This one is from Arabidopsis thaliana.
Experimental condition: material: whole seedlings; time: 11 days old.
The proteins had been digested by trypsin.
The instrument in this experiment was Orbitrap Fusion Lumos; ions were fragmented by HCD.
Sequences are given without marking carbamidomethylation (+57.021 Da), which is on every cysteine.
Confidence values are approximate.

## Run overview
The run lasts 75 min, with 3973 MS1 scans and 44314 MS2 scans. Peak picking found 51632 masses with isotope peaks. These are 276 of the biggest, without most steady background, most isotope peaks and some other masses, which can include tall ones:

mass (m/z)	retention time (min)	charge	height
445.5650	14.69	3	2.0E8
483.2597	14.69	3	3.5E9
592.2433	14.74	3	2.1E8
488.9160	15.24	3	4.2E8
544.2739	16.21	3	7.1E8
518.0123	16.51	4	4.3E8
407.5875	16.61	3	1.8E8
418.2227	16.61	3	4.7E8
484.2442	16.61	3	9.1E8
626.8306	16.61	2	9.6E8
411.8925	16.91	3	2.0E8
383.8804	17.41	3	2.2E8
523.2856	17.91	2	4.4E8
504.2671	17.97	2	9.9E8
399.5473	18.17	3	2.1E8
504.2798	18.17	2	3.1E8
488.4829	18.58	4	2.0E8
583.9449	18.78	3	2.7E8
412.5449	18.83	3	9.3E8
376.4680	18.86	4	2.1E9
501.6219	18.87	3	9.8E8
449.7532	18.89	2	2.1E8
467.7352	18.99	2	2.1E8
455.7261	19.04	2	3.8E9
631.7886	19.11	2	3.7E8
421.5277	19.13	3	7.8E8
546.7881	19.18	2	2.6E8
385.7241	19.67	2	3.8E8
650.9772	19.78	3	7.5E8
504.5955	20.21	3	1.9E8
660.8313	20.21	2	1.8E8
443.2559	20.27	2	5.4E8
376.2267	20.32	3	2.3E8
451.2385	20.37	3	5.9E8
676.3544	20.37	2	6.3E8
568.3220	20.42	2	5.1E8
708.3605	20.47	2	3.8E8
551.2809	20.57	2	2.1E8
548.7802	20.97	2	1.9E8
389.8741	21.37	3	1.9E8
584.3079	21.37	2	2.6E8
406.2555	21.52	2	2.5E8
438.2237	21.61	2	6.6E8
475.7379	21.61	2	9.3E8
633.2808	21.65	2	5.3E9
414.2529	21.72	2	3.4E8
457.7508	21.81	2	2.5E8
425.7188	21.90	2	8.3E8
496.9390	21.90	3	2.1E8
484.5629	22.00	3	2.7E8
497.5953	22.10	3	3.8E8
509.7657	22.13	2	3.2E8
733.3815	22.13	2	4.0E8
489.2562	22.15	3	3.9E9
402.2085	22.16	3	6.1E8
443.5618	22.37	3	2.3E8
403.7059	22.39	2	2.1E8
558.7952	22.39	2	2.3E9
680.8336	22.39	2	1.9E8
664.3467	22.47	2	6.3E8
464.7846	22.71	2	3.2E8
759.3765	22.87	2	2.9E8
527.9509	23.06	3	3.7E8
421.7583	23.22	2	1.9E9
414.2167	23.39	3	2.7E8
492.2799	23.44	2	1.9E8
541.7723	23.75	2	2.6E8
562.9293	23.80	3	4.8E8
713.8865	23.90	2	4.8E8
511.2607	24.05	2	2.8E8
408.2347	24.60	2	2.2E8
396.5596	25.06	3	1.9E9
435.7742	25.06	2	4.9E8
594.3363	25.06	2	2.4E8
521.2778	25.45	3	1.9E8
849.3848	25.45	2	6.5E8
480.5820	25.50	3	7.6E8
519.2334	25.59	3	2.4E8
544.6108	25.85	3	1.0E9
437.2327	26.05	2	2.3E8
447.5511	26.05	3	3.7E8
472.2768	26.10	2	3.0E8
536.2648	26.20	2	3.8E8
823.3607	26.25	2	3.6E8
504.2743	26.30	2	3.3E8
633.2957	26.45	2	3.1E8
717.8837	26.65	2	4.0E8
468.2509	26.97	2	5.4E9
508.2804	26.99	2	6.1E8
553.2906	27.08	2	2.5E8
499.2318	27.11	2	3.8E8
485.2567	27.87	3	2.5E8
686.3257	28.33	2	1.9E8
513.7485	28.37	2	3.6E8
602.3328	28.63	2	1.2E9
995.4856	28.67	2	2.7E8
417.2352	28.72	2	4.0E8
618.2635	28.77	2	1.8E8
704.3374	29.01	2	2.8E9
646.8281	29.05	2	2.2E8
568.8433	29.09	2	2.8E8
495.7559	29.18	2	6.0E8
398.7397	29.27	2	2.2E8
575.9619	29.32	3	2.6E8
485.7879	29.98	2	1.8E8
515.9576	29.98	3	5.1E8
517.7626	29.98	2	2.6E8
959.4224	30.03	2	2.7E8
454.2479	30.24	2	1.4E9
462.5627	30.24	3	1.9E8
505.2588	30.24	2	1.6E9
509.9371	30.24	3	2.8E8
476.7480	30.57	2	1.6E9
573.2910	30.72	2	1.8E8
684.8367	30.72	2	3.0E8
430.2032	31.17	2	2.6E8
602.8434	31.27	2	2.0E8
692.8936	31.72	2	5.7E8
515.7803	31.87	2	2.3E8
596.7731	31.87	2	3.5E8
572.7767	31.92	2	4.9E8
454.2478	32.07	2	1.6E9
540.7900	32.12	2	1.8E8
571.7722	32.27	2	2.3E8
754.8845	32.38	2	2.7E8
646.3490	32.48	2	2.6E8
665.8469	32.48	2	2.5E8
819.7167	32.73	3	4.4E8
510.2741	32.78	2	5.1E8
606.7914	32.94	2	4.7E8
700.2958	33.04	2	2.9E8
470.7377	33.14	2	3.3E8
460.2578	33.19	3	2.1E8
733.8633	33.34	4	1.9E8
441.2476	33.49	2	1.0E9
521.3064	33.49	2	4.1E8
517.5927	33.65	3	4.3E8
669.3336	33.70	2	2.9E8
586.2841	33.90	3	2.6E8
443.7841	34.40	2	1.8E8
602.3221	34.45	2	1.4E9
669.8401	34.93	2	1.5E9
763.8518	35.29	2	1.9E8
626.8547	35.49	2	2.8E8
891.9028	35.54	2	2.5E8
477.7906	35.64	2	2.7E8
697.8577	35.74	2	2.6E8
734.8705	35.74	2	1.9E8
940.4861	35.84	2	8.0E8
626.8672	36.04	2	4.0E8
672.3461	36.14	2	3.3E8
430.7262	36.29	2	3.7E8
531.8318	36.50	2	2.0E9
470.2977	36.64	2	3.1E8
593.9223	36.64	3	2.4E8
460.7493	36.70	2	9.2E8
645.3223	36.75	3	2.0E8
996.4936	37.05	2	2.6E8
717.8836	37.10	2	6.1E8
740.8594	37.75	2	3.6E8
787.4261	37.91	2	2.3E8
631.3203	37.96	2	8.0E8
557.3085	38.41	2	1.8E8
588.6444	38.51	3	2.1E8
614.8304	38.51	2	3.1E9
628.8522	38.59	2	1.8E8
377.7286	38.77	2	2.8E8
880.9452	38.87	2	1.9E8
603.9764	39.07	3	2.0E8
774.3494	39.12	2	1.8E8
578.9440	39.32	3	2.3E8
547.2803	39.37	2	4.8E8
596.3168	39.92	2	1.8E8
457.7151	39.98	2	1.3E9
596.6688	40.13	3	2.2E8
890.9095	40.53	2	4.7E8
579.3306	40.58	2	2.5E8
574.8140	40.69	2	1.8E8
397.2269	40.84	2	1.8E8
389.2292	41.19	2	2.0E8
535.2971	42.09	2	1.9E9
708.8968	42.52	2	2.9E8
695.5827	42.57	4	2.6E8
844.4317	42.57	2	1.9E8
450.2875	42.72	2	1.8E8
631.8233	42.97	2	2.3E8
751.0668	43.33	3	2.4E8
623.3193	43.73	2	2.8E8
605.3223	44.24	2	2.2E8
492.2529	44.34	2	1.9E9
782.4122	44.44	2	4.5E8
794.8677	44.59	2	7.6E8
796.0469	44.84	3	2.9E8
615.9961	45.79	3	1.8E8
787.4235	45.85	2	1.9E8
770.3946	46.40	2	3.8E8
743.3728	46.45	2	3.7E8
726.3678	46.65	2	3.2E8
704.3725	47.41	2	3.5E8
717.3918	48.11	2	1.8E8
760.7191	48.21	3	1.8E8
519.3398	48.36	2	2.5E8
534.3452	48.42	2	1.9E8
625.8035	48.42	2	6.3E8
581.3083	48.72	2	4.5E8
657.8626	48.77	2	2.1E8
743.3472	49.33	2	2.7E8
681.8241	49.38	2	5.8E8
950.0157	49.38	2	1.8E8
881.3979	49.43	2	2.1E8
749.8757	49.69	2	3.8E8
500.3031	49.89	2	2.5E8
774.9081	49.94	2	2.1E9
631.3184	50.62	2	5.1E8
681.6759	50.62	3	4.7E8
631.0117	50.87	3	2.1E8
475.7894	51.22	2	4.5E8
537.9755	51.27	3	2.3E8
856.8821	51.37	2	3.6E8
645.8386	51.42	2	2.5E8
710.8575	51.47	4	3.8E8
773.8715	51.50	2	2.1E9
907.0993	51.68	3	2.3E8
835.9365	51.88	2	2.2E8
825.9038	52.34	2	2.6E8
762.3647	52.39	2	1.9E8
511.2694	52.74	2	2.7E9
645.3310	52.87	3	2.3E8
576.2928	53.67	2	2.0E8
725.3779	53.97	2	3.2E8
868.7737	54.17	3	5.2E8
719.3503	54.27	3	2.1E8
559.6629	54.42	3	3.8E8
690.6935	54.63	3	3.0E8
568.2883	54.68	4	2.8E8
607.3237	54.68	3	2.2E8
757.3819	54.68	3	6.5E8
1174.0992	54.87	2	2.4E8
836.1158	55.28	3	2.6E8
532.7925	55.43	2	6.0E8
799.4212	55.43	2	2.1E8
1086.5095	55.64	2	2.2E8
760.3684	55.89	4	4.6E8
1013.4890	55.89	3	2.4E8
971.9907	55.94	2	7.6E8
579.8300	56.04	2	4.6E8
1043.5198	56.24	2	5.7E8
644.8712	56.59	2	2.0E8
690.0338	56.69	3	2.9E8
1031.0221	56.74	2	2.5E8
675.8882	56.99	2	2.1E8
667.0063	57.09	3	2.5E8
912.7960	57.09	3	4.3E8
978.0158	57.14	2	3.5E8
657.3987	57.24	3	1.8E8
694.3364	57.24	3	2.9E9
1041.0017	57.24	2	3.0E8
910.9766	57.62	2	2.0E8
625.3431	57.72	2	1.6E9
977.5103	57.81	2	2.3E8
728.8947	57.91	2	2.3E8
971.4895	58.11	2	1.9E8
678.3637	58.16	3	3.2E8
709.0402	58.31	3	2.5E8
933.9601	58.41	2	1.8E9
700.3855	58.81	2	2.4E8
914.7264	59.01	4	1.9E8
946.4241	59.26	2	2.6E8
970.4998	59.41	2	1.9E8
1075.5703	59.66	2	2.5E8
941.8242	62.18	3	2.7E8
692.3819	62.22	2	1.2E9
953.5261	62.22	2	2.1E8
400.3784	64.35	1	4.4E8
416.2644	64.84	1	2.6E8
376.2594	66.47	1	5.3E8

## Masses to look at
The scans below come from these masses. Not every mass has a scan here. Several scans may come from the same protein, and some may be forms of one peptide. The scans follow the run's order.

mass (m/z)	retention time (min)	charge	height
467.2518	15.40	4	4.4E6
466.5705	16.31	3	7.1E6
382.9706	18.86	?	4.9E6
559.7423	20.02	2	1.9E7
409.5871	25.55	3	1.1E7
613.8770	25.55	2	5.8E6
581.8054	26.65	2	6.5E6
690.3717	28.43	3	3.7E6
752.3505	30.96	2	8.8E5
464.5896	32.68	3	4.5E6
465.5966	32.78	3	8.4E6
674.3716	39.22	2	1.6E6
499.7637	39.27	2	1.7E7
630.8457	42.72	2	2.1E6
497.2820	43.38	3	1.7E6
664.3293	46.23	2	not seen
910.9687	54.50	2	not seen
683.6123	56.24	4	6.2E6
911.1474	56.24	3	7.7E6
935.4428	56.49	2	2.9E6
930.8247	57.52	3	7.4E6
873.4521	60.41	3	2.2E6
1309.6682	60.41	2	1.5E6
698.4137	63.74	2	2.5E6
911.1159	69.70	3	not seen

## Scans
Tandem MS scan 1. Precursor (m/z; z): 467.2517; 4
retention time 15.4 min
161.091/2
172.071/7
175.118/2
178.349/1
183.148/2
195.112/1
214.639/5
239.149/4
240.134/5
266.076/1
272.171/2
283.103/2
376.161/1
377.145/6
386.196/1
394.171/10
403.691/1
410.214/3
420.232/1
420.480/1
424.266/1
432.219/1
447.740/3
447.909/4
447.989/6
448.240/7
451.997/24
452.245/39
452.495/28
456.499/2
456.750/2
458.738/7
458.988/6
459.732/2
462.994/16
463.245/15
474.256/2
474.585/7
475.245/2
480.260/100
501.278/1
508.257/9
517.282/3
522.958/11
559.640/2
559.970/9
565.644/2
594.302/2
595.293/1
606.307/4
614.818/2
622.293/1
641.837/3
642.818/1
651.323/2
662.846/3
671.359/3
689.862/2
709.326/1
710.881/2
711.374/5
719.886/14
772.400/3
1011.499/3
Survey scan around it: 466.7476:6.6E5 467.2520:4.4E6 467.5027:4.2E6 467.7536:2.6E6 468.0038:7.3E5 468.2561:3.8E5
Call: [+43.0058]-QQKPLGRPFGGGGDRPR
Reliability: good, 85%
Could also be: none found
Protein: Small ribosomal subunit protein eS10y (RPS10B, Q9FFS8)
Ion assignments:
- 172.071: b1
- 175.118: y1
- 214.639: y3^2
- 272.171: y2
- 283.103: b2-NH3
- 386.196: y8^2
- 410.214: y12^3
- 424.266: internal-PLGR
- 447.909: y13^3
- 459.732: y9^2
- 462.994: precursor-NH3^4
- 463.245: precursor-NH3^4 iso1
- 480.260: y14^3
- 508.257: y10^2
- 522.958: y15^3
- 565.644: y16^3
- 606.307: y12-NH3^2
- 614.818: y12^2
- 662.846: y13-NH3^2
- 671.359: y13^2
- 710.881: y14-H2O^2
- 711.374: y14-NH3^2
- 719.886: y14^2

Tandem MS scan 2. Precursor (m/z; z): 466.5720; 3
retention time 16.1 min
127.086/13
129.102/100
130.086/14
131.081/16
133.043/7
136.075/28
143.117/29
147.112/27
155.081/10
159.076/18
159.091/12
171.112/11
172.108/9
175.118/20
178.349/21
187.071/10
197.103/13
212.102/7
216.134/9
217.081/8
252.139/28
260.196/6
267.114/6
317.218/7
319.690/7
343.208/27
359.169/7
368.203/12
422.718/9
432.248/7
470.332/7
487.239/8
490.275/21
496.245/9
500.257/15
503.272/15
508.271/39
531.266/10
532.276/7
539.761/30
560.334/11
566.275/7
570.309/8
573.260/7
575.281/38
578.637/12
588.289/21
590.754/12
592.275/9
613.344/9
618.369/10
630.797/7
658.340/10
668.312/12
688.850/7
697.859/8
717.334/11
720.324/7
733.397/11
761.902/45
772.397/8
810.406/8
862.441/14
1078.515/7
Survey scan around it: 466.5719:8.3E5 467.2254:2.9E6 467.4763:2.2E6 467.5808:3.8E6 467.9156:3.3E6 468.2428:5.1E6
Call: KLTTYAFHTCR
Reliability: good, 90%
Could also be: none found
Protein: Pollen Ole e 1 allergen and extensin family protein (At2g34700, A0A178W0Z3)
Ion assignments:
- 133.043: imm. C(cam)
- 136.075: imm. Y
- 175.118: y1
- 532.276: b9^2
- 573.260: y4
- 720.324: y5
Likely interfering peptide: GRPGYGEASEEDKFPAR, 4+, precursor 467.23. Ions: y3 343.208, b4 368.203, y4 490.275, b5 531.266, b6 588.289, y5 618.369, b7 717.334, y6 733.397, y7 862.441, y9 1078.515

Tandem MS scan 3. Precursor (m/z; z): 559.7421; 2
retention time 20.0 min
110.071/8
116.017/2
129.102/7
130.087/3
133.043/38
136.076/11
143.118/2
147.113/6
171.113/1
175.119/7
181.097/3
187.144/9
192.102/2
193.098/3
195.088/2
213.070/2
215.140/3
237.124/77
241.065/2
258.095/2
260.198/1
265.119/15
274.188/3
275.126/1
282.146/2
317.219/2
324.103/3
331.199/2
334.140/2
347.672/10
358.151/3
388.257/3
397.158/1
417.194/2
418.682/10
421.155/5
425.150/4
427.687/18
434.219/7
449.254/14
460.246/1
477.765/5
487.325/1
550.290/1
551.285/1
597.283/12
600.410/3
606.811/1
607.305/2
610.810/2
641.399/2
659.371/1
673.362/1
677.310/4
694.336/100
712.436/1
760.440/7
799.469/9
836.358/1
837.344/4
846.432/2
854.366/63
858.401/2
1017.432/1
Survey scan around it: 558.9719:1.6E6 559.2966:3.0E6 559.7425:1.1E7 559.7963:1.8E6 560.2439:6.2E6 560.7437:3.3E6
Call: TYCPYCVR
Reliability: firm, 99%
Could also be: none found
Protein: Glutaredoxin-C2 (GRXC2, Q9FNE2)
Ion assignments:
- 133.043: imm. C(cam)
- 136.076: imm. Y
- 175.119: y1
- 237.124: a2
- 265.119: b2
- 274.188: y2
- 324.103: internal-YC
- 347.672: y5^2
- 397.158: a3
- 417.194: y3-NH3
- 421.155: internal-YCP
- 425.150: b3
- 427.687: y6^2
- 434.219: y3
- 597.283: y4
- 677.310: y5-NH3
- 694.336: y5
- 837.344: y6-NH3
- 854.366: y6
- 1017.432: y7

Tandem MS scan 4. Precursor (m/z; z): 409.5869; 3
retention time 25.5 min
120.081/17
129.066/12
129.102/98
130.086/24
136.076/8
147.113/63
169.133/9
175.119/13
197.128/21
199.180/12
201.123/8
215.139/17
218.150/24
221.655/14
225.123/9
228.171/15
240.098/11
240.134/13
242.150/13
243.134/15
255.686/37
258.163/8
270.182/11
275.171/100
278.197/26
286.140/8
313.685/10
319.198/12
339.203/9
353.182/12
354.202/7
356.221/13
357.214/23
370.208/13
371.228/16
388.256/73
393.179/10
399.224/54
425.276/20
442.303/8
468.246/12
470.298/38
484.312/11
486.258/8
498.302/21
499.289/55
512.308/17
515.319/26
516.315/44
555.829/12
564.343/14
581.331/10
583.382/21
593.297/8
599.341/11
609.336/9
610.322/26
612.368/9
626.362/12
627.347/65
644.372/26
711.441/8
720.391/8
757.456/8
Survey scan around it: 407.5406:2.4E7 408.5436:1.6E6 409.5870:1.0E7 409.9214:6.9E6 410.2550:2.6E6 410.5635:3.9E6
Call: VKELLQQLGAK
Reliability: firm, 99%
Could also be: none found
Protein: Glutaredoxin-C2 (GRXC2, Q9FNE2)
Ion assignments:
- 129.066: internal-GA
- 129.102: y1-H2O
- 130.086: y1-NH3
- 147.113: y1
- 201.123: y2-NH3
- 215.139: internal-EL-CO
- 218.150: y2
- 225.123: internal-EL-H2O
- 228.171: b2
- 242.150: internal-LQ
- 243.134: internal-EL
- 275.171: y3
- 339.203: b3-H2O
- 356.221: b6^2
- 357.214: b3
- 370.208: internal-LQQ
- 371.228: y4-NH3
- 388.256: y4
- 442.303: a4
- 470.298: b4
- 484.312: internal-KELL
- 499.289: y5-NH3
- 516.315: y5
- 555.829: y10-NH3^2
- 564.343: y10^2
- 583.382: b5
- 627.347: y6-NH3
- 644.372: y6
- 711.441: b6
- 757.456: y7

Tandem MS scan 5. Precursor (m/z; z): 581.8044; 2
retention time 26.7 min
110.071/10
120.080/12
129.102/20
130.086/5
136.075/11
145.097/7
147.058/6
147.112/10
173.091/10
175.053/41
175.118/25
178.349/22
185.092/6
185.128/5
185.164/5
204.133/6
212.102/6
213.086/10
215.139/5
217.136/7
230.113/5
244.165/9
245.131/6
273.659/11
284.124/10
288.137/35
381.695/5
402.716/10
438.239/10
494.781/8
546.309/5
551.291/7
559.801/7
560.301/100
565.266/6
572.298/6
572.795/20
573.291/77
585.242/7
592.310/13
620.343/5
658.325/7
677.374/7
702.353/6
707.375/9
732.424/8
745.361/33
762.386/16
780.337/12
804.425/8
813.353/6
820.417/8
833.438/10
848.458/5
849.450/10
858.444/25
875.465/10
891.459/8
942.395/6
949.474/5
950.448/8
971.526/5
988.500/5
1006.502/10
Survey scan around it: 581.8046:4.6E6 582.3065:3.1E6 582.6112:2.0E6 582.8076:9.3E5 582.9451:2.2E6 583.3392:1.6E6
Call: [+43.0058]-MIISETNRR
Reliability: good, 90%
Could also be: none found
Protein: Small ribosomal subunit protein eS10y (RPS10B, Q9FFS8)
Ion assignments:
- 147.058: a1
- 175.053: b1
- 175.118: y1
- 273.659: y4^2
- 288.137: b2
- 381.695: y6^2
- 438.239: y7^2
- 494.781: y8^2
- 546.309: y4
- 572.795: precursor-H2O^2
- 573.291: precursor-NH3^2
- 658.325: y5-NH3
- 745.361: y6-NH3
- 762.386: y6
- 858.444: y7-NH3
- 875.465: y7
- 971.526: y8-NH3
- 988.500: b8

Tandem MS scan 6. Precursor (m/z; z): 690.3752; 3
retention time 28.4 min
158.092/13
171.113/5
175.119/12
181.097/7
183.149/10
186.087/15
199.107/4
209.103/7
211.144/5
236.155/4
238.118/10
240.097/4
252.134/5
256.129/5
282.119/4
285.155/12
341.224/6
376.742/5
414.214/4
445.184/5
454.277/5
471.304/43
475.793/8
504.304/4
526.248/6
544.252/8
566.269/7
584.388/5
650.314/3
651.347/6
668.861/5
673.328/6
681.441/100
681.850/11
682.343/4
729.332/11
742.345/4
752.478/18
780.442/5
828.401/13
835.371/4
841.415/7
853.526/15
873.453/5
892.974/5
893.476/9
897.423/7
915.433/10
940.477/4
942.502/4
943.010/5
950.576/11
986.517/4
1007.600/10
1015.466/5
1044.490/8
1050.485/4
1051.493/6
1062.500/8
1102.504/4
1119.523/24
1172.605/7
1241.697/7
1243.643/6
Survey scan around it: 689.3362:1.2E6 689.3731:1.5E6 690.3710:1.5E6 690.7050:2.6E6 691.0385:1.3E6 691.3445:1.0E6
Call: NAVSGHYVSFGPTAPIPAKR
Reliability: good, 90%
Could also be: none found
Protein: Photosystem II repair protein PSB27-H1, chloroplastic (PSB27-1, Q9LR64)
Ion assignments:
- 158.092: a2
- 171.113: internal-AV
- 175.119: y1
- 181.097: internal-PT-H2O
- 183.149: internal-PI-CO
- 186.087: b2
- 199.107: internal-PT
- 211.144: internal-PI
- 236.155: y4^2
- 238.118: internal-GPT-H2O
- 256.129: internal-GPT
- 282.119: internal-SGH
- 285.155: b3
- 341.224: y6^2
- 376.742: y7^2
- 445.184: internal-SGHY
- 454.277: y4-NH3
- 471.304: y4
- 475.793: y9^2
- 504.304: y10^2
- 566.269: b6
- 584.388: y5
- 650.314: b13-H2O^2
- 681.441: y6
- 729.332: b7
- 752.478: y7
- 828.401: b8
- 853.526: y8
- 892.974: y17^2
- 893.476: y17^2 iso1
- 897.423: b9-H2O
- 915.433: b9
- 942.502: y18^2
- 943.010: y18^2 iso1
- 950.576: y9
- 1007.600: y10
- 1044.490: b10-H2O
- 1062.500: b10
- 1102.504: b11-NH3
- 1119.523: b11
- 1241.697: y12

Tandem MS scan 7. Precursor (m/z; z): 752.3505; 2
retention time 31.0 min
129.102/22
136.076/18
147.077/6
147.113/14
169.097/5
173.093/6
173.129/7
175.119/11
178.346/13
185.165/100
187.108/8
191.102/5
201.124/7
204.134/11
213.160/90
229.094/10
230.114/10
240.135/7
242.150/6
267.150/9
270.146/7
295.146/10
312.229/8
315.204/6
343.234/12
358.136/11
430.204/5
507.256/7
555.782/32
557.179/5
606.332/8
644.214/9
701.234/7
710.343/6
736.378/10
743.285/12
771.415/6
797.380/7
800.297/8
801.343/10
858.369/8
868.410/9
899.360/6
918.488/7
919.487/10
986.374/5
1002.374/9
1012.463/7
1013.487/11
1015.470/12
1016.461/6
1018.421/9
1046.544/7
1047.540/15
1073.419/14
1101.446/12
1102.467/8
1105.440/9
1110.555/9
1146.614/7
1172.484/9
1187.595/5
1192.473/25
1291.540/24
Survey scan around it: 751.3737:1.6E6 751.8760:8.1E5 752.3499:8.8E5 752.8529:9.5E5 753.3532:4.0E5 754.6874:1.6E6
Call: IVVSSCGHDGPFGAT
Reliability: firm, 99%
Could also be: none found
Protein: Thiamine thiazole synthase, chloroplastic (THI1, Q38814)
Ion assignments:
- 173.093: y2-H2O
- 185.165: a2
- 191.102: y2
- 213.160: b2
- 230.114: y3-H2O
- 312.229: b3
- 801.343: y8
- 858.369: y9
- 1012.463: b10
- 1018.421: y10
- 1105.440: y11
- 1192.473: y12
- 1291.540: y13

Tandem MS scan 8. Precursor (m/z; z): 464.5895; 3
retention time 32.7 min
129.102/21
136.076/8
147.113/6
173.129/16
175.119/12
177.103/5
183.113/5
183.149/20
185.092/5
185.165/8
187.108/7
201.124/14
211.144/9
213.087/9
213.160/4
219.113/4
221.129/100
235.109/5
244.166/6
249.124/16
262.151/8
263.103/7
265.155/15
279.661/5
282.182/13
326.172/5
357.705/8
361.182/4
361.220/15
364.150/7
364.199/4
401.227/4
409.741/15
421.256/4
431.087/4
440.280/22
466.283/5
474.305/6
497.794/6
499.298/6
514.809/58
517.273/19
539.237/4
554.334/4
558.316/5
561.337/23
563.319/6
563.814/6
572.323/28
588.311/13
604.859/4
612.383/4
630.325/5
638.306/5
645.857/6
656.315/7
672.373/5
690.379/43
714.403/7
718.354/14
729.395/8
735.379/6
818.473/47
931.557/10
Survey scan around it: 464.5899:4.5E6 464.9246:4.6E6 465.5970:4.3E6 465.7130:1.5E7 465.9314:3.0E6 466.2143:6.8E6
Call: TFDPIKESIVSR
Reliability: firm, 99%
Could also be: none found
Protein: Thiamine thiazole synthase, chloroplastic (THI1, Q38814)
Ion assignments:
- 173.129: internal-SI-CO
- 175.119: y1
- 183.113: internal-SI-H2O
- 183.149: internal-PI-CO
- 185.092: internal-DP-CO
- 185.165: internal-IV-CO
- 187.108: internal-VS
- 201.124: internal-SI
- 211.144: internal-PI
- 213.087: internal-DP
- 213.160: internal-IV
- 221.129: a2
- 235.109: internal-FD-CO
- 249.124: b2
- 262.151: y2
- 263.103: internal-FD
- 326.172: internal-DPI
- 361.220: y3
- 364.150: b3
- 401.227: y7-NH3^2
- 409.741: y7^2
- 466.283: y8^2
- 474.305: y4
- 514.809: y9^2
- 561.337: y5
- 563.319: y10-H2O^2
- 563.814: y10-NH3^2
- 572.323: y10^2
- 645.857: y11^2
- 672.373: y6-H2O
- 690.379: y6
- 818.473: y7
- 931.557: y8

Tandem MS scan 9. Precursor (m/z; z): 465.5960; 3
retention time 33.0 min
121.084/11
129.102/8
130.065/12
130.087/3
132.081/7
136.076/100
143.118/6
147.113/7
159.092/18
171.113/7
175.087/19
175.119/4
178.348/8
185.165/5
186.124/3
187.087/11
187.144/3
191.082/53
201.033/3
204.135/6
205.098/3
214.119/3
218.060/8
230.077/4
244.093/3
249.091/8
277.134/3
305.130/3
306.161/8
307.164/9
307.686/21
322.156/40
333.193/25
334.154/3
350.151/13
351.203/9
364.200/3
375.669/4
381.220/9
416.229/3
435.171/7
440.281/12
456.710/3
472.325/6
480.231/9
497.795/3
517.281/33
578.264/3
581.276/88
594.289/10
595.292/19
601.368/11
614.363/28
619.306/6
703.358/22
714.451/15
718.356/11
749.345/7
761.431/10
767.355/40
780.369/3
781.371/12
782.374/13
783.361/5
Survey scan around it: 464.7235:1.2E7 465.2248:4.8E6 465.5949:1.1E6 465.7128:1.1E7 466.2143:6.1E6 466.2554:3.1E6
Call: not identified

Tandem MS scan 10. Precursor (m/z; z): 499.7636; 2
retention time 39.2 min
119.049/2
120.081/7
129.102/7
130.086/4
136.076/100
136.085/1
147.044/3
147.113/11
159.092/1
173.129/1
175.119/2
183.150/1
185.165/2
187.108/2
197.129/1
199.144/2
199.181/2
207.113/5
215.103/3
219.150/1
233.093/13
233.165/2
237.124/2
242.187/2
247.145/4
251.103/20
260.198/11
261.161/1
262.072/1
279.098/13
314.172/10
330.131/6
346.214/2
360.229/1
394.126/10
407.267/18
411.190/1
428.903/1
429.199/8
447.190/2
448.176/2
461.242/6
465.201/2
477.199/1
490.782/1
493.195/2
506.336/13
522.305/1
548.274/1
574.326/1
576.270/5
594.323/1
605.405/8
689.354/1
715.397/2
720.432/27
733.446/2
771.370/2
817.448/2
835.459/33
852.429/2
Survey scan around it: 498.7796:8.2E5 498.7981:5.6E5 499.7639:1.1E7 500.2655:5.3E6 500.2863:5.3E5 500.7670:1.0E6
Call: YDDVVFLK
Reliability: firm, 99%
Could also be: none found
Protein: Thioredoxin F1, chloroplastic (At3g02730, Q9XFH8)
Ion assignments:
- 120.081: imm. F
- 129.102: y1-H2O
- 130.086: y1-NH3
- 136.076: imm. Y
- 147.113: y1
- 187.108: internal-DV-CO
- 199.144: internal-VV
- 215.103: internal-DV
- 219.150: internal-VF-CO
- 233.165: internal-FL-CO
- 242.187: y2-H2O
- 247.145: internal-VF
- 251.103: a2
- 260.198: y2
- 261.161: internal-FL
- 279.098: b2
- 314.172: internal-DVV
- 330.131: internal-DDV
- 346.214: internal-VVF
- 360.229: internal-VFL
- 394.126: b3
- 407.267: y3
- 429.199: internal-DDVV
- 461.242: internal-DVVF
- 465.201: a4
- 493.195: b4
- 506.336: y4
- 605.405: y5
- 720.432: y6
- 817.448: y7-H2O
- 835.459: y7

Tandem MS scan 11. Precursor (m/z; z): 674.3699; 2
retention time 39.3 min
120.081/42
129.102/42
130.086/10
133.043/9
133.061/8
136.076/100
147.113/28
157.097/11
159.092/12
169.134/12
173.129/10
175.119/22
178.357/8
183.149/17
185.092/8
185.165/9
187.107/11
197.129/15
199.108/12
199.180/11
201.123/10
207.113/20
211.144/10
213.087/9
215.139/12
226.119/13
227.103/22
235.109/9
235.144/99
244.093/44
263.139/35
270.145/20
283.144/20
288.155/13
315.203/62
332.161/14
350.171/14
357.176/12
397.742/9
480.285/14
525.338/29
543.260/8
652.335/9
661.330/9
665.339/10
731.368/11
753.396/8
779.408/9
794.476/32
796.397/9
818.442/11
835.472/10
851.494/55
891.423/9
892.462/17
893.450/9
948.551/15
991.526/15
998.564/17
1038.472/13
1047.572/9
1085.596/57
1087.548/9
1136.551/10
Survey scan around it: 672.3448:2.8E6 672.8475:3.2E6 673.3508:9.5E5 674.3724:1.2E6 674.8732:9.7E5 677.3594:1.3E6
Call: YVSFGPTAPIPAK
Reliability: firm, 99%
Could also be: none found
Protein: Photosystem II repair protein PSB27-H1, chloroplastic (PSB27-1, Q9LR64)
Ion assignments:
- 120.081: imm. F
- 129.102: y1-H2O
- 130.086: y1-NH3
- 136.076: imm. Y
- 147.113: y1
- 183.149: internal-PI-CO
- 187.107: internal-VS
- 199.108: internal-PT
- 201.123: y2-NH3
- 207.113: internal-SF-CO
- 211.144: internal-PI
- 235.109: internal-SF
- 235.144: a2
- 263.139: b2
- 270.145: internal-PTA
- 315.203: y3
- 332.161: b3-H2O
- 350.171: b3
- 397.742: y8^2
- 525.338: y5
- 794.476: y8
- 851.494: y9
- 998.564: y10
- 1085.596: y11

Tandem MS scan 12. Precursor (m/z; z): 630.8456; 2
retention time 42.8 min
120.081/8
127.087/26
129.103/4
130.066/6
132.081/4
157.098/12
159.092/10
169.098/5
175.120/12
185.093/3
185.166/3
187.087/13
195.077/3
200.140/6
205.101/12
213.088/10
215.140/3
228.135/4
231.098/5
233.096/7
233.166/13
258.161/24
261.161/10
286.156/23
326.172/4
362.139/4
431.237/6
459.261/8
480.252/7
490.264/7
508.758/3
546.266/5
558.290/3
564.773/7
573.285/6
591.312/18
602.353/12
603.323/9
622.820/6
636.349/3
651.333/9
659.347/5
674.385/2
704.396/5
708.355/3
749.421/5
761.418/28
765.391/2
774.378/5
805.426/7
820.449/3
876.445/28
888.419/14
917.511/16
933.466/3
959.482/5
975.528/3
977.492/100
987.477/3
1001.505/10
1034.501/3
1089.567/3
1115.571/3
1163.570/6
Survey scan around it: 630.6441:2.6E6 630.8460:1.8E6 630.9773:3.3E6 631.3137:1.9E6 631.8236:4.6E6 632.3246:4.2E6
Call: ETIPAFPGTSLK
Reliability: good, 90%
Could also be: none found
Protein: Beta-galactosidase 6 (BGAL6, Q9FFN4)
Ion assignments:
- 120.081: imm. F
- 129.103: y1-H2O
- 213.088: b2-H2O
- 231.098: b2
- 326.172: b3-H2O
- 459.261: y9^2
- 602.353: y6
- 659.347: b6
- 749.421: y7
- 917.511: y9
- 1001.505: b10
Likely interfering peptide: TMEINPDNGIMEELRK, 3+, precursor 630.64. Ions: b2 233.096, b3 362.139, y5 674.385, y6 805.426, y8 975.528

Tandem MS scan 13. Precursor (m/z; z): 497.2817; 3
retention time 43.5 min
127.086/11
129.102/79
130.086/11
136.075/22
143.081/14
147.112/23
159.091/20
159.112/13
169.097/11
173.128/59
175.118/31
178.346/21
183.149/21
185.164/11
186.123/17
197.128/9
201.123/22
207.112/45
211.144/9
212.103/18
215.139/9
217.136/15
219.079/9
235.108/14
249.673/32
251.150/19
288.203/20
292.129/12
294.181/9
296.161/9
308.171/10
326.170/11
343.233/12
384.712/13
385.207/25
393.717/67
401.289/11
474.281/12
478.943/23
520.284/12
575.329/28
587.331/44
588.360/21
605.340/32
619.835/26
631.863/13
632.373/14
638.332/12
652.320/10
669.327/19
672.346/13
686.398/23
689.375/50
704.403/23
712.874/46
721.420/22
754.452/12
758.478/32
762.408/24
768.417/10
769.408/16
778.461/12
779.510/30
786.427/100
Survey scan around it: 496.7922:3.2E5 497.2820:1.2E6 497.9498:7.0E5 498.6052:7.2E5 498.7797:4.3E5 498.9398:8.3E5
Call: LHGPLSVPNTWLR
Reliability: firm, 99%
Could also be: none found
Protein: hypothetical protein (At1g73940, A0A178W7B5)
Ion assignments:
- 159.091: imm. W
- 175.118: y1
- 251.150: b2
- 288.203: y2
- 308.171: b3
- 384.712: y6-H2O^2
- 385.207: y6-NH3^2
- 393.717: y6^2
- 474.281: y3
- 575.329: y4
- 587.331: b6-H2O
- 605.340: b6
- 672.346: y5-NH3
- 686.398: b7-H2O
- 689.375: y5
- 704.403: b7
- 768.417: y6-H2O
- 769.408: y6-NH3
- 786.427: y6

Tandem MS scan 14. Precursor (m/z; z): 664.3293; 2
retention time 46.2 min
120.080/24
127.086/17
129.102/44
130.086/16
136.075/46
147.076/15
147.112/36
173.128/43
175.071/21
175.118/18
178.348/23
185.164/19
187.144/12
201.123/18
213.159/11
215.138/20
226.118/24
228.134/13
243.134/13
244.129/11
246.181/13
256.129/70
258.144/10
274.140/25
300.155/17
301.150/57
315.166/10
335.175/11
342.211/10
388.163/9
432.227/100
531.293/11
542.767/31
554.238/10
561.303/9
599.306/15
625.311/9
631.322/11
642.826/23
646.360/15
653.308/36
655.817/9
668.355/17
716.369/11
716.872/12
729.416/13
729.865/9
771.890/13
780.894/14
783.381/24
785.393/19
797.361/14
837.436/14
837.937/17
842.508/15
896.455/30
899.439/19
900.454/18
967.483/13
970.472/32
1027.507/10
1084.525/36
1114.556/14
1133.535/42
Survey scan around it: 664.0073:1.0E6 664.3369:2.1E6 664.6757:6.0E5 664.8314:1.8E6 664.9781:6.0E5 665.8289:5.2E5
Call: [+43.0058]-SIGMIDHVPGMK
Reliability: good, 90%
Could also be: none found
Protein: Thiamine thiazole synthase, chloroplastic (THI1, Q38814)
Ion assignments:
- 129.102: y1-H2O
- 130.086: y1-NH3
- 147.112: y1
- 226.118: b2-H2O
- 244.129: b2
- 301.150: b3
- 335.175: y3
- 432.227: y4
- 531.293: y5
- 542.767: y10^2
- 599.306: y11^2
- 655.817: precursor-NH3^2
- 668.355: y6
- 783.381: y7
- 797.361: b7
- 1027.507: y9
- 1084.525: y10

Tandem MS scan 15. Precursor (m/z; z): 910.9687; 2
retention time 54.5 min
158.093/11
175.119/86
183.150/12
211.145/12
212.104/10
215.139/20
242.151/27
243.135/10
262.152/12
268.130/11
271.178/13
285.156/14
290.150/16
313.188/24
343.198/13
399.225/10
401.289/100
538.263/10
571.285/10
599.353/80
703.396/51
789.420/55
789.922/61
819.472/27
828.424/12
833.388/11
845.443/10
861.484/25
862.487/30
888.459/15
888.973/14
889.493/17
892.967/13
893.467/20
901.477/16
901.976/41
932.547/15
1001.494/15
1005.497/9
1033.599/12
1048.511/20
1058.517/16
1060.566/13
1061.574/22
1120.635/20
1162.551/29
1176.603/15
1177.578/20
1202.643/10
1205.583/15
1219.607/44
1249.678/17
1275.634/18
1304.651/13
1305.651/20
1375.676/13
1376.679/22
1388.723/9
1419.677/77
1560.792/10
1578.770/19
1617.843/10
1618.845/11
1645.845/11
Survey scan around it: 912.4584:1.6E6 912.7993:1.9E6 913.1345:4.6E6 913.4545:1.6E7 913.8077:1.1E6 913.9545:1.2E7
Call: FPSTLINGYGGDPLVDR
Reliability: good, 90%
Could also be: none found
Protein: Probable carboxylesterase 8 (CXE8, O64640)
Ion assignments:
- 158.093: y1-NH3
- 175.119: y1
- 290.150: y2
- 599.353: y5
- 828.424: y8
- 1048.511: y10
- 1162.551: y11
- 1275.634: y12
- 1388.723: y13
Likely interfering peptide: LEGDRESTLGFVDLLR, 2+, precursor 910.48. Ions: b2 243.135, y3 401.289, b5 571.285, y7 819.472, b9 1001.494, b10 1058.517, y10 1120.635, b11 1205.583, y11 1249.678, b12 1304.651, b13 1419.677, b15 1645.845

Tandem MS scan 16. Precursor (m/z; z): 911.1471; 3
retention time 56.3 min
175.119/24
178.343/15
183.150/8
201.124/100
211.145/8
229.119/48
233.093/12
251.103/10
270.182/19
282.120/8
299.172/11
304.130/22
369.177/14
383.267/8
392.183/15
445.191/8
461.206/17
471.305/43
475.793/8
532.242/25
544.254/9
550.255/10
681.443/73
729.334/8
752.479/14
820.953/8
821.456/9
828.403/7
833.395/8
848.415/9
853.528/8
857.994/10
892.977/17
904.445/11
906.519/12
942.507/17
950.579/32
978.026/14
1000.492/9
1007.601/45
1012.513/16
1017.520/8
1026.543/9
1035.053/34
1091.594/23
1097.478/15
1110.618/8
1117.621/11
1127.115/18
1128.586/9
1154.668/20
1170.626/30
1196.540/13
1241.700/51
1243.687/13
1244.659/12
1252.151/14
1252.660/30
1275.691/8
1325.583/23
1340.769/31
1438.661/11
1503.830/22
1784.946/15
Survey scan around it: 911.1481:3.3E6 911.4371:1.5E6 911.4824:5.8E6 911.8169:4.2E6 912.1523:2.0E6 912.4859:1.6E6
Relative to scan 6, this peptide measures about 662.32 Da heavier. Shared peaks include scan 6's y7, y8, y9, y9^2, y10, y12, y17^2 and y18^2. Shifted by that mass: that scan's b2 to 848.415 (b8 here).
Call: DIYSALNAVSGHYVSFGPTAPIPAKR
Reliability: firm, 99%
Could also be: none found
Protein: Photosystem II repair protein PSB27-H1, chloroplastic (PSB27-1, Q9LR64)
Ion assignments:
- 175.119: y1
- 183.150: internal-PI-CO
- 201.124: a2
- 211.145: internal-PI
- 229.119: b2
- 233.093: internal-YS-H2O
- 251.103: internal-YS
- 282.120: internal-SGH
- 299.172: internal-ALN
- 392.183: b3
- 461.206: b4-H2O
- 471.305: y4
- 475.793: y9^2
- 532.242: b5-H2O
- 550.255: b5
- 681.443: y6
- 752.479: y7
- 820.953: y15^2
- 821.456: y15^2 iso1
- 848.415: b8
- 853.528: y8
- 892.977: y17^2
- 942.507: y18^2
- 950.579: y9
- 978.026: y19^2
- 1007.601: y10
- 1026.543: y20-NH3^2
- 1035.053: y20^2
- 1091.594: y21^2
- 1127.115: y22^2
- 1154.668: y11
- 1170.626: y23^2
- 1241.700: y12
- 1252.151: y24^2
- 1252.660: y24^2 iso1
- 1340.769: y13
- 1503.830: y14
- 1784.946: y17

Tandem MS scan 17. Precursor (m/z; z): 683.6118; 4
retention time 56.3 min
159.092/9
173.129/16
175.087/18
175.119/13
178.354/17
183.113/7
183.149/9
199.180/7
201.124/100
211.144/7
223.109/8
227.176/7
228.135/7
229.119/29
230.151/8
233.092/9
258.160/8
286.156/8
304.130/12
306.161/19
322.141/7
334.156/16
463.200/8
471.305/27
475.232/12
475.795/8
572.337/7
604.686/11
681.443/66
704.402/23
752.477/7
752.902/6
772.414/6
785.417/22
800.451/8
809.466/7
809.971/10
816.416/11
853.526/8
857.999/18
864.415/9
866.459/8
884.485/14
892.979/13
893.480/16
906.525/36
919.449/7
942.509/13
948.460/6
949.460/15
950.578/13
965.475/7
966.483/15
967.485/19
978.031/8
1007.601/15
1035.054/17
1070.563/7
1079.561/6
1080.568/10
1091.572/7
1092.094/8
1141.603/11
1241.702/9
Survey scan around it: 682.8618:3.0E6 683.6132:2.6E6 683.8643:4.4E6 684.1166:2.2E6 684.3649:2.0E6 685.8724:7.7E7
Same neutral mass as scan 16, at another charge and at about the same time. Shared peaks include scan 16's y9, y9^2, y10, y12, y17^2, y18^2, y19^2 and y20^2.
Call: DIYSALNAVSGHYVSFGPTAPIPAKR
Reliability: firm, 99%
Could also be: none found
Protein: Photosystem II repair protein PSB27-H1, chloroplastic (PSB27-1, Q9LR64)
Ion assignments:
- 175.119: y1
- 201.124: a2
- 229.119: b2
- 304.130: internal-YSA-H2O
- 322.141: internal-YSA
- 471.305: y4
- 475.795: y9^2
- 681.443: y6
- 752.477: y7
- 853.526: y8
- 892.979: y17^2
- 893.480: y17^2 iso1
- 942.509: y18^2
- 950.578: y9
- 978.031: y19^2
- 1007.601: y10
- 1035.054: y20^2
- 1241.702: y12

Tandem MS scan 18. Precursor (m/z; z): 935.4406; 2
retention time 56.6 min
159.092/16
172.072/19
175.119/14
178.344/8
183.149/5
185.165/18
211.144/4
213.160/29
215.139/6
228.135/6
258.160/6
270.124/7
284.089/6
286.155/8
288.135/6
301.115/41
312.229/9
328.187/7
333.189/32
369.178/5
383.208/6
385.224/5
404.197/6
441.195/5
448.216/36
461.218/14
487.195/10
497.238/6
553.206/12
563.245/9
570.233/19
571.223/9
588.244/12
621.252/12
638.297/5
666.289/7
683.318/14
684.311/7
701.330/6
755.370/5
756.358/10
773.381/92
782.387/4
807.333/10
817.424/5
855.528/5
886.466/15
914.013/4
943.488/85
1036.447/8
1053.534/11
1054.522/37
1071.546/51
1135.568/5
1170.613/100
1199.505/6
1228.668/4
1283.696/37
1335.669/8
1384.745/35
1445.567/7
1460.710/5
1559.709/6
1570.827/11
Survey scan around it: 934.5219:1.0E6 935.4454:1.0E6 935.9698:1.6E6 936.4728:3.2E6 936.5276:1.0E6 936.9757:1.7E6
Call: LVVLDMYTQWCGPCK
Reliability: fair, 80%
Could also be: IVVLDMYTQWCGPCK - speculative, 10%
The sequence fits with Ile and with Leu.
Protein: Thioredoxin F1, chloroplastic (At3g02730, Q9XFH8) (or a close relative)
Ion assignments, taking the likeliest candidate:
- 159.092: imm. W
- 185.165: a2
- 213.160: b2
- 312.229: b3
- 404.197: y3
- 461.218: y4
- 621.252: y5
- 807.333: y6
- 1036.447: y8
- 1199.505: y9
- 1445.567: y11
Likely interfering peptide: NGEWTIVQGLPIDDASR, 2+, precursor 935.97. Ions: b2 172.072, y1 175.119, b3 301.115, y3 333.189, y4 448.216, b4 487.195, y5 563.245, b5 588.244, b6 701.330, y7 773.381, y8 886.466, y9 943.488, y10 1071.546, y11 1170.613, y12 1283.696, y13 1384.745, y14 1570.827

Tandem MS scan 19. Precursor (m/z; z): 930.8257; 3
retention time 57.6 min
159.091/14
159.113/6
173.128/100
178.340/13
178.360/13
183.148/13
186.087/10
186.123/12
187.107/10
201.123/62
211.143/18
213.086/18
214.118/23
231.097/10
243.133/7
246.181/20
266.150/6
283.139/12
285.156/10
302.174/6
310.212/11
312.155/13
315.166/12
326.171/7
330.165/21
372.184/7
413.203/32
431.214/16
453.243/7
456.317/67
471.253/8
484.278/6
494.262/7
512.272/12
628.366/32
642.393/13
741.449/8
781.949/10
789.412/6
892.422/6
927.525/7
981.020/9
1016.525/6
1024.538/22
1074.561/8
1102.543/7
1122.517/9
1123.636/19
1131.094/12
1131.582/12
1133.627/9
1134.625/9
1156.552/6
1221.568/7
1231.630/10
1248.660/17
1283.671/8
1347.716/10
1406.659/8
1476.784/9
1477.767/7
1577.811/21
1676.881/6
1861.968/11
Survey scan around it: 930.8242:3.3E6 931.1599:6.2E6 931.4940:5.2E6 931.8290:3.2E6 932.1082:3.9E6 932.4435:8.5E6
Call: SLETVNVSVGQVTEVDKDTFWPIVK
Reliability: firm, 99%
Could also be: none found
Protein: Thioredoxin F1, chloroplastic (At3g02730, Q9XFH8)
Ion assignments:
- 159.091: imm. W
- 159.113: internal-VS-CO
- 173.128: a2
- 183.148: internal-PI-CO
- 186.087: internal-GQ
- 186.123: internal-VN-CO
- 187.107: internal-VS
- 201.123: b2
- 211.143: internal-PI
- 213.086: internal-ET-H2O
- 214.118: internal-VN
- 231.097: internal-ET
- 243.133: internal-LE
- 246.181: y2
- 285.156: internal-VGQ
- 302.174: a3
- 310.212: internal-PIV
- 312.155: b3-H2O
- 315.166: internal-TVN
- 330.165: b3
- 372.184: internal-SVGQ
- 413.203: b4-H2O
- 431.214: b4
- 456.317: y4
- 494.262: y8-H2O^2
- 512.272: b5-H2O
- 642.393: y5
- 789.412: y13^2
- 981.020: y17^2
- 1024.538: y18^2
- 1131.094: y20^2
- 1133.627: y9
- 1134.625: y9 iso1
- 1231.630: y10-NH3
- 1248.660: y10
- 1347.716: y11
- 1476.784: y12
- 1577.811: y13
- 1676.881: y14
- 1861.968: y16

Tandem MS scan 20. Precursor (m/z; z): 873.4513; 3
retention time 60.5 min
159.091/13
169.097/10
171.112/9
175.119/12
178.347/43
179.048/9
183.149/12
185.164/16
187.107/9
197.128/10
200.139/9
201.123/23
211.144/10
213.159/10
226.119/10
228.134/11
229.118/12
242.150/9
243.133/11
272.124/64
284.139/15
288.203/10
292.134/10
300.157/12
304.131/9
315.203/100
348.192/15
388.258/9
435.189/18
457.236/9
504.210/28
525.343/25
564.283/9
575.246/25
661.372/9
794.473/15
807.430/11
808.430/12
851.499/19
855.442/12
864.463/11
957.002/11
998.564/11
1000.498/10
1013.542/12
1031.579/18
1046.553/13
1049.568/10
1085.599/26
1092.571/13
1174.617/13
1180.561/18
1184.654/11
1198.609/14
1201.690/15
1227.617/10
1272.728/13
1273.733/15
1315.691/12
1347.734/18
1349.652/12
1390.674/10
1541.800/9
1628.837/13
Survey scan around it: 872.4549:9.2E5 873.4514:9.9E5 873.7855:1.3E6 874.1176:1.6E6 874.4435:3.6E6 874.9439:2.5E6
Relative to scan 11, the neutral mass is about 1270.61 Da heavier. Shared peaks include that scan's y3, y5, y8, y9, y10 and y11.
Call: [+43.0058]-DIYSALNAVSGHYVSFGPTAPIPAK
Reliability: good, 85%
Could also be: none found
Protein: Photosystem II repair protein PSB27-H1, chloroplastic (PSB27-1, Q9LR64)
Ion assignments:
- 169.097: internal-AP
- 171.112: internal-AV
- 183.149: internal-PI-CO
- 187.107: internal-VS
- 200.139: y2-H2O
- 201.123: y2-NH3
- 211.144: internal-PI
- 228.134: internal-LN
- 272.124: b2
- 315.203: y3
- 435.189: b3
- 504.210: b4-H2O
- 525.343: y5
- 575.246: b5-H2O
- 794.473: y8
- 851.499: y9
- 855.442: y17-H2O^2
- 864.463: y17^2
- 957.002: y19^2
- 998.564: y10
- 1013.542: y20^2
- 1085.599: y11
- 1092.571: y22^2
- 1184.654: y12
- 1227.617: b24-H2O^2
- 1347.734: y13
- 1541.800: y15
- 1628.837: y16

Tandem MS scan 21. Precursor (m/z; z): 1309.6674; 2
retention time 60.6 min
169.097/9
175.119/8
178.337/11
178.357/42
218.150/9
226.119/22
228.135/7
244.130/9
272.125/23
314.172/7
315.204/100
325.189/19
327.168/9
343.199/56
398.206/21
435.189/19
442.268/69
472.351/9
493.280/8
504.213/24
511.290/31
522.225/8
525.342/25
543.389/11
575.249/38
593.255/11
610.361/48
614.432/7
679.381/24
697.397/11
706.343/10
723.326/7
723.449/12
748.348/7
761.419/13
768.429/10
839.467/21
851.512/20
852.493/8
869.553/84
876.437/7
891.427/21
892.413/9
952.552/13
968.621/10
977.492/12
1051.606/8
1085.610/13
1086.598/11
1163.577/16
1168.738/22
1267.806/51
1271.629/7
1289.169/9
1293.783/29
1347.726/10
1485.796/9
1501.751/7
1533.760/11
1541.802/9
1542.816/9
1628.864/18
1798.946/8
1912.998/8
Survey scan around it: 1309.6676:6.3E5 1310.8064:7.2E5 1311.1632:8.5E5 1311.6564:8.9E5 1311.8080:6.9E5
Same neutral mass as scan 20, at another charge and at about the same time. Shared peaks include that scan's b3, y3, y5, y9, y11, y13, y15 and y16.
Call: [+43.0058]-DIYSALNAVSGHYVSFGPTAPIPAK
Reliability: fair, 80%
Could also be: none found
Protein: Photosystem II repair protein PSB27-H1, chloroplastic (PSB27-1, Q9LR64), if the peptide is right
Ion assignments:
- 218.150: y2
- 244.130: a2
- 272.125: b2
- 315.204: y3
- 327.168: internal-GPTA
- 435.189: b3
- 504.213: b4-H2O
- 522.225: b4
- 525.342: y5
- 575.249: b5-H2O
- 593.255: b5
- 706.343: b6
- 851.512: y9
- 891.427: b8
- 1085.610: y11
- 1347.726: y13
- 1533.760: b14
- 1541.802: y15
- 1542.816: y15 iso1
- 1628.864: y16
- 1798.946: y18
- 1912.998: y19

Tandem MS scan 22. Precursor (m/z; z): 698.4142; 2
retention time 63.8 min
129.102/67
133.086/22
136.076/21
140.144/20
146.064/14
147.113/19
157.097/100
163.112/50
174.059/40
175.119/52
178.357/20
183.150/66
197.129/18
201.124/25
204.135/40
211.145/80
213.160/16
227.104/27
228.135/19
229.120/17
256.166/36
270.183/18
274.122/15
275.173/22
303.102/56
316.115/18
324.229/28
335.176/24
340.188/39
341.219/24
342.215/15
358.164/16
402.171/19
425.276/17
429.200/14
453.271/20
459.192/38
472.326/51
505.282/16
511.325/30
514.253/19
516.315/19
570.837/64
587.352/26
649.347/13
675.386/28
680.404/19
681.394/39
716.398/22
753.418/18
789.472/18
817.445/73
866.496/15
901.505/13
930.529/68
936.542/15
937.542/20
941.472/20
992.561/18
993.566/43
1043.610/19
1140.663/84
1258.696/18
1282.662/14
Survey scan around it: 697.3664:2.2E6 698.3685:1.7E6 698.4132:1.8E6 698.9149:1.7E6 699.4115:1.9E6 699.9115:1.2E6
Call: [+43.0058]-LVPLLTEAGAIAGK
Reliability: good, 85%
Could also be: none found
Protein: Glutaredoxin-C2 (GRXC2, Q9FNE2)
Ion assignments:
- 129.102: a1
- 147.113: y1
- 157.097: b1
- 204.135: y2
- 256.166: b2
- 275.173: y3
- 324.229: internal-PLL
- 425.276: internal-PLLT
- 516.315: y6
- 570.837: y12^2
- 587.352: y7
- 716.398: y8
- 817.445: y9
- 930.529: y10
- 937.542: b9
- 1043.610: y11
- 1140.663: y12

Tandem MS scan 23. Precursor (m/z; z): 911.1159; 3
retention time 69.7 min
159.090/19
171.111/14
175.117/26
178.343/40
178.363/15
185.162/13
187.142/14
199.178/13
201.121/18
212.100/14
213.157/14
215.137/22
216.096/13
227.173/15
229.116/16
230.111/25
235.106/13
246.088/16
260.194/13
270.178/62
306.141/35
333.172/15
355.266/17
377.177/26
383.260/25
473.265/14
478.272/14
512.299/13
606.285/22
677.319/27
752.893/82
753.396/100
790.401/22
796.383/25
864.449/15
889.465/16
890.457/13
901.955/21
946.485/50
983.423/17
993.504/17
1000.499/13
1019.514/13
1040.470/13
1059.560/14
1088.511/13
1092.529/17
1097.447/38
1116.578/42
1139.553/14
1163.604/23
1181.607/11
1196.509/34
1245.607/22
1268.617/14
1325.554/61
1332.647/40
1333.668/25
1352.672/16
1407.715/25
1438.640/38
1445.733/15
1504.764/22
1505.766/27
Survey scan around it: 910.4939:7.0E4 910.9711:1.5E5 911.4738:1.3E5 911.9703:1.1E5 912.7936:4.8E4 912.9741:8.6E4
Call: unassigned

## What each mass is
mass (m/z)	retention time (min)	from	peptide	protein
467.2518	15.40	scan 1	[+43.0058]-QQKPLGRPFGGGGDRPR	RPS10B
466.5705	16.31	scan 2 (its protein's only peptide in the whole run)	KLTTYAFHTCR	Pollen Ole e 1 allergen and extensin family protein (A0A178W0Z3) (rests on one peptide)
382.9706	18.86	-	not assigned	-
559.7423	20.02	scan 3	TYCPYCVR	GRXC2
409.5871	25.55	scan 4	VKELLQQLGAK	GRXC2
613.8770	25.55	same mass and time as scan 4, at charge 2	VKELLQQLGAK	GRXC2
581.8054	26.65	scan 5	[+43.0058]-MIISETNRR	RPS10B
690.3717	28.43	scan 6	NAVSGHYVSFGPTAPIPAKR	PSB27-1
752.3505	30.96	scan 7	IVVSSCGHDGPFGAT	THI1
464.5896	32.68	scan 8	TFDPIKESIVSR	THI1
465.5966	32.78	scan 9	not assigned	-
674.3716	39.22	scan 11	YVSFGPTAPIPAK	PSB27-1
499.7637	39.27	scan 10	YDDVVFLK	At3g02730
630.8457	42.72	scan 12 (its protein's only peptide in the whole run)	ETIPAFPGTSLK	BGAL6 (rests on one peptide)
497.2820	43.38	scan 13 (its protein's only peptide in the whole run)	LHGPLSVPNTWLR	hypothetical protein (A0A178W7B5) (rests on one peptide)
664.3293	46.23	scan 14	[+43.0058]-SIGMIDHVPGMK	THI1
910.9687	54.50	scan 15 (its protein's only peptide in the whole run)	FPSTLINGYGGDPLVDR	CXE8 (rests on one peptide)
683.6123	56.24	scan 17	DIYSALNAVSGHYVSFGPTAPIPAKR	PSB27-1
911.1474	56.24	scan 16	DIYSALNAVSGHYVSFGPTAPIPAKR	PSB27-1
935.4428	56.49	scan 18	LVVLDMYTQWCGPCK (I or L uncertain)	At3g02730 (or a close relative)
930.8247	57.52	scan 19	SLETVNVSVGQVTEVDKDTFWPIVK	At3g02730
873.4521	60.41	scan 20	[+43.0058]-DIYSALNAVSGHYVSFGPTAPIPAK	PSB27-1
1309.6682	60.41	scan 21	[+43.0058]-DIYSALNAVSGHYVSFGPTAPIPAK (uncertain)	PSB27-1, if the peptide is right
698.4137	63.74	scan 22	[+43.0058]-LVPLLTEAGAIAGK	GRXC2
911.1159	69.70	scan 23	not assigned	-

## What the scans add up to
- Scans 1 and 5: 2 peptides of Small ribosomal subunit protein eS10y (RPS10B, Q9FFS8). These scans cover residues 1-9 and 95-111 of its 180 residues.
- Scans 3, 4 and 22: 3 peptides of Glutaredoxin-C2 (GRXC2, Q9FNE2). These scans cover residues 21-39 and 92-105 of its 111 residues.
- Scans 6, 11, 16, 17 and 20: 4 peptides of Photosystem II repair protein PSB27-H1, chloroplastic (PSB27-1, Q9LR64). These scans cover residues 130-155 of its 174 residues. Scan 21 may belong here too.
- Scans 7, 8 and 14: 3 peptides of Thiamine thiazole synthase, chloroplastic (THI1, Q38814). These scans cover residues 57-68, 226-240 and 247-258 of its 349 residues.
- Scans 10, 18 and 19: 3 peptides of Thioredoxin F1, chloroplastic (At3g02730, Q9XFH8). These scans cover residues 59-83, 89-103 and 116-123 of its 178 residues. 1 of the peptides could also come from a close relative.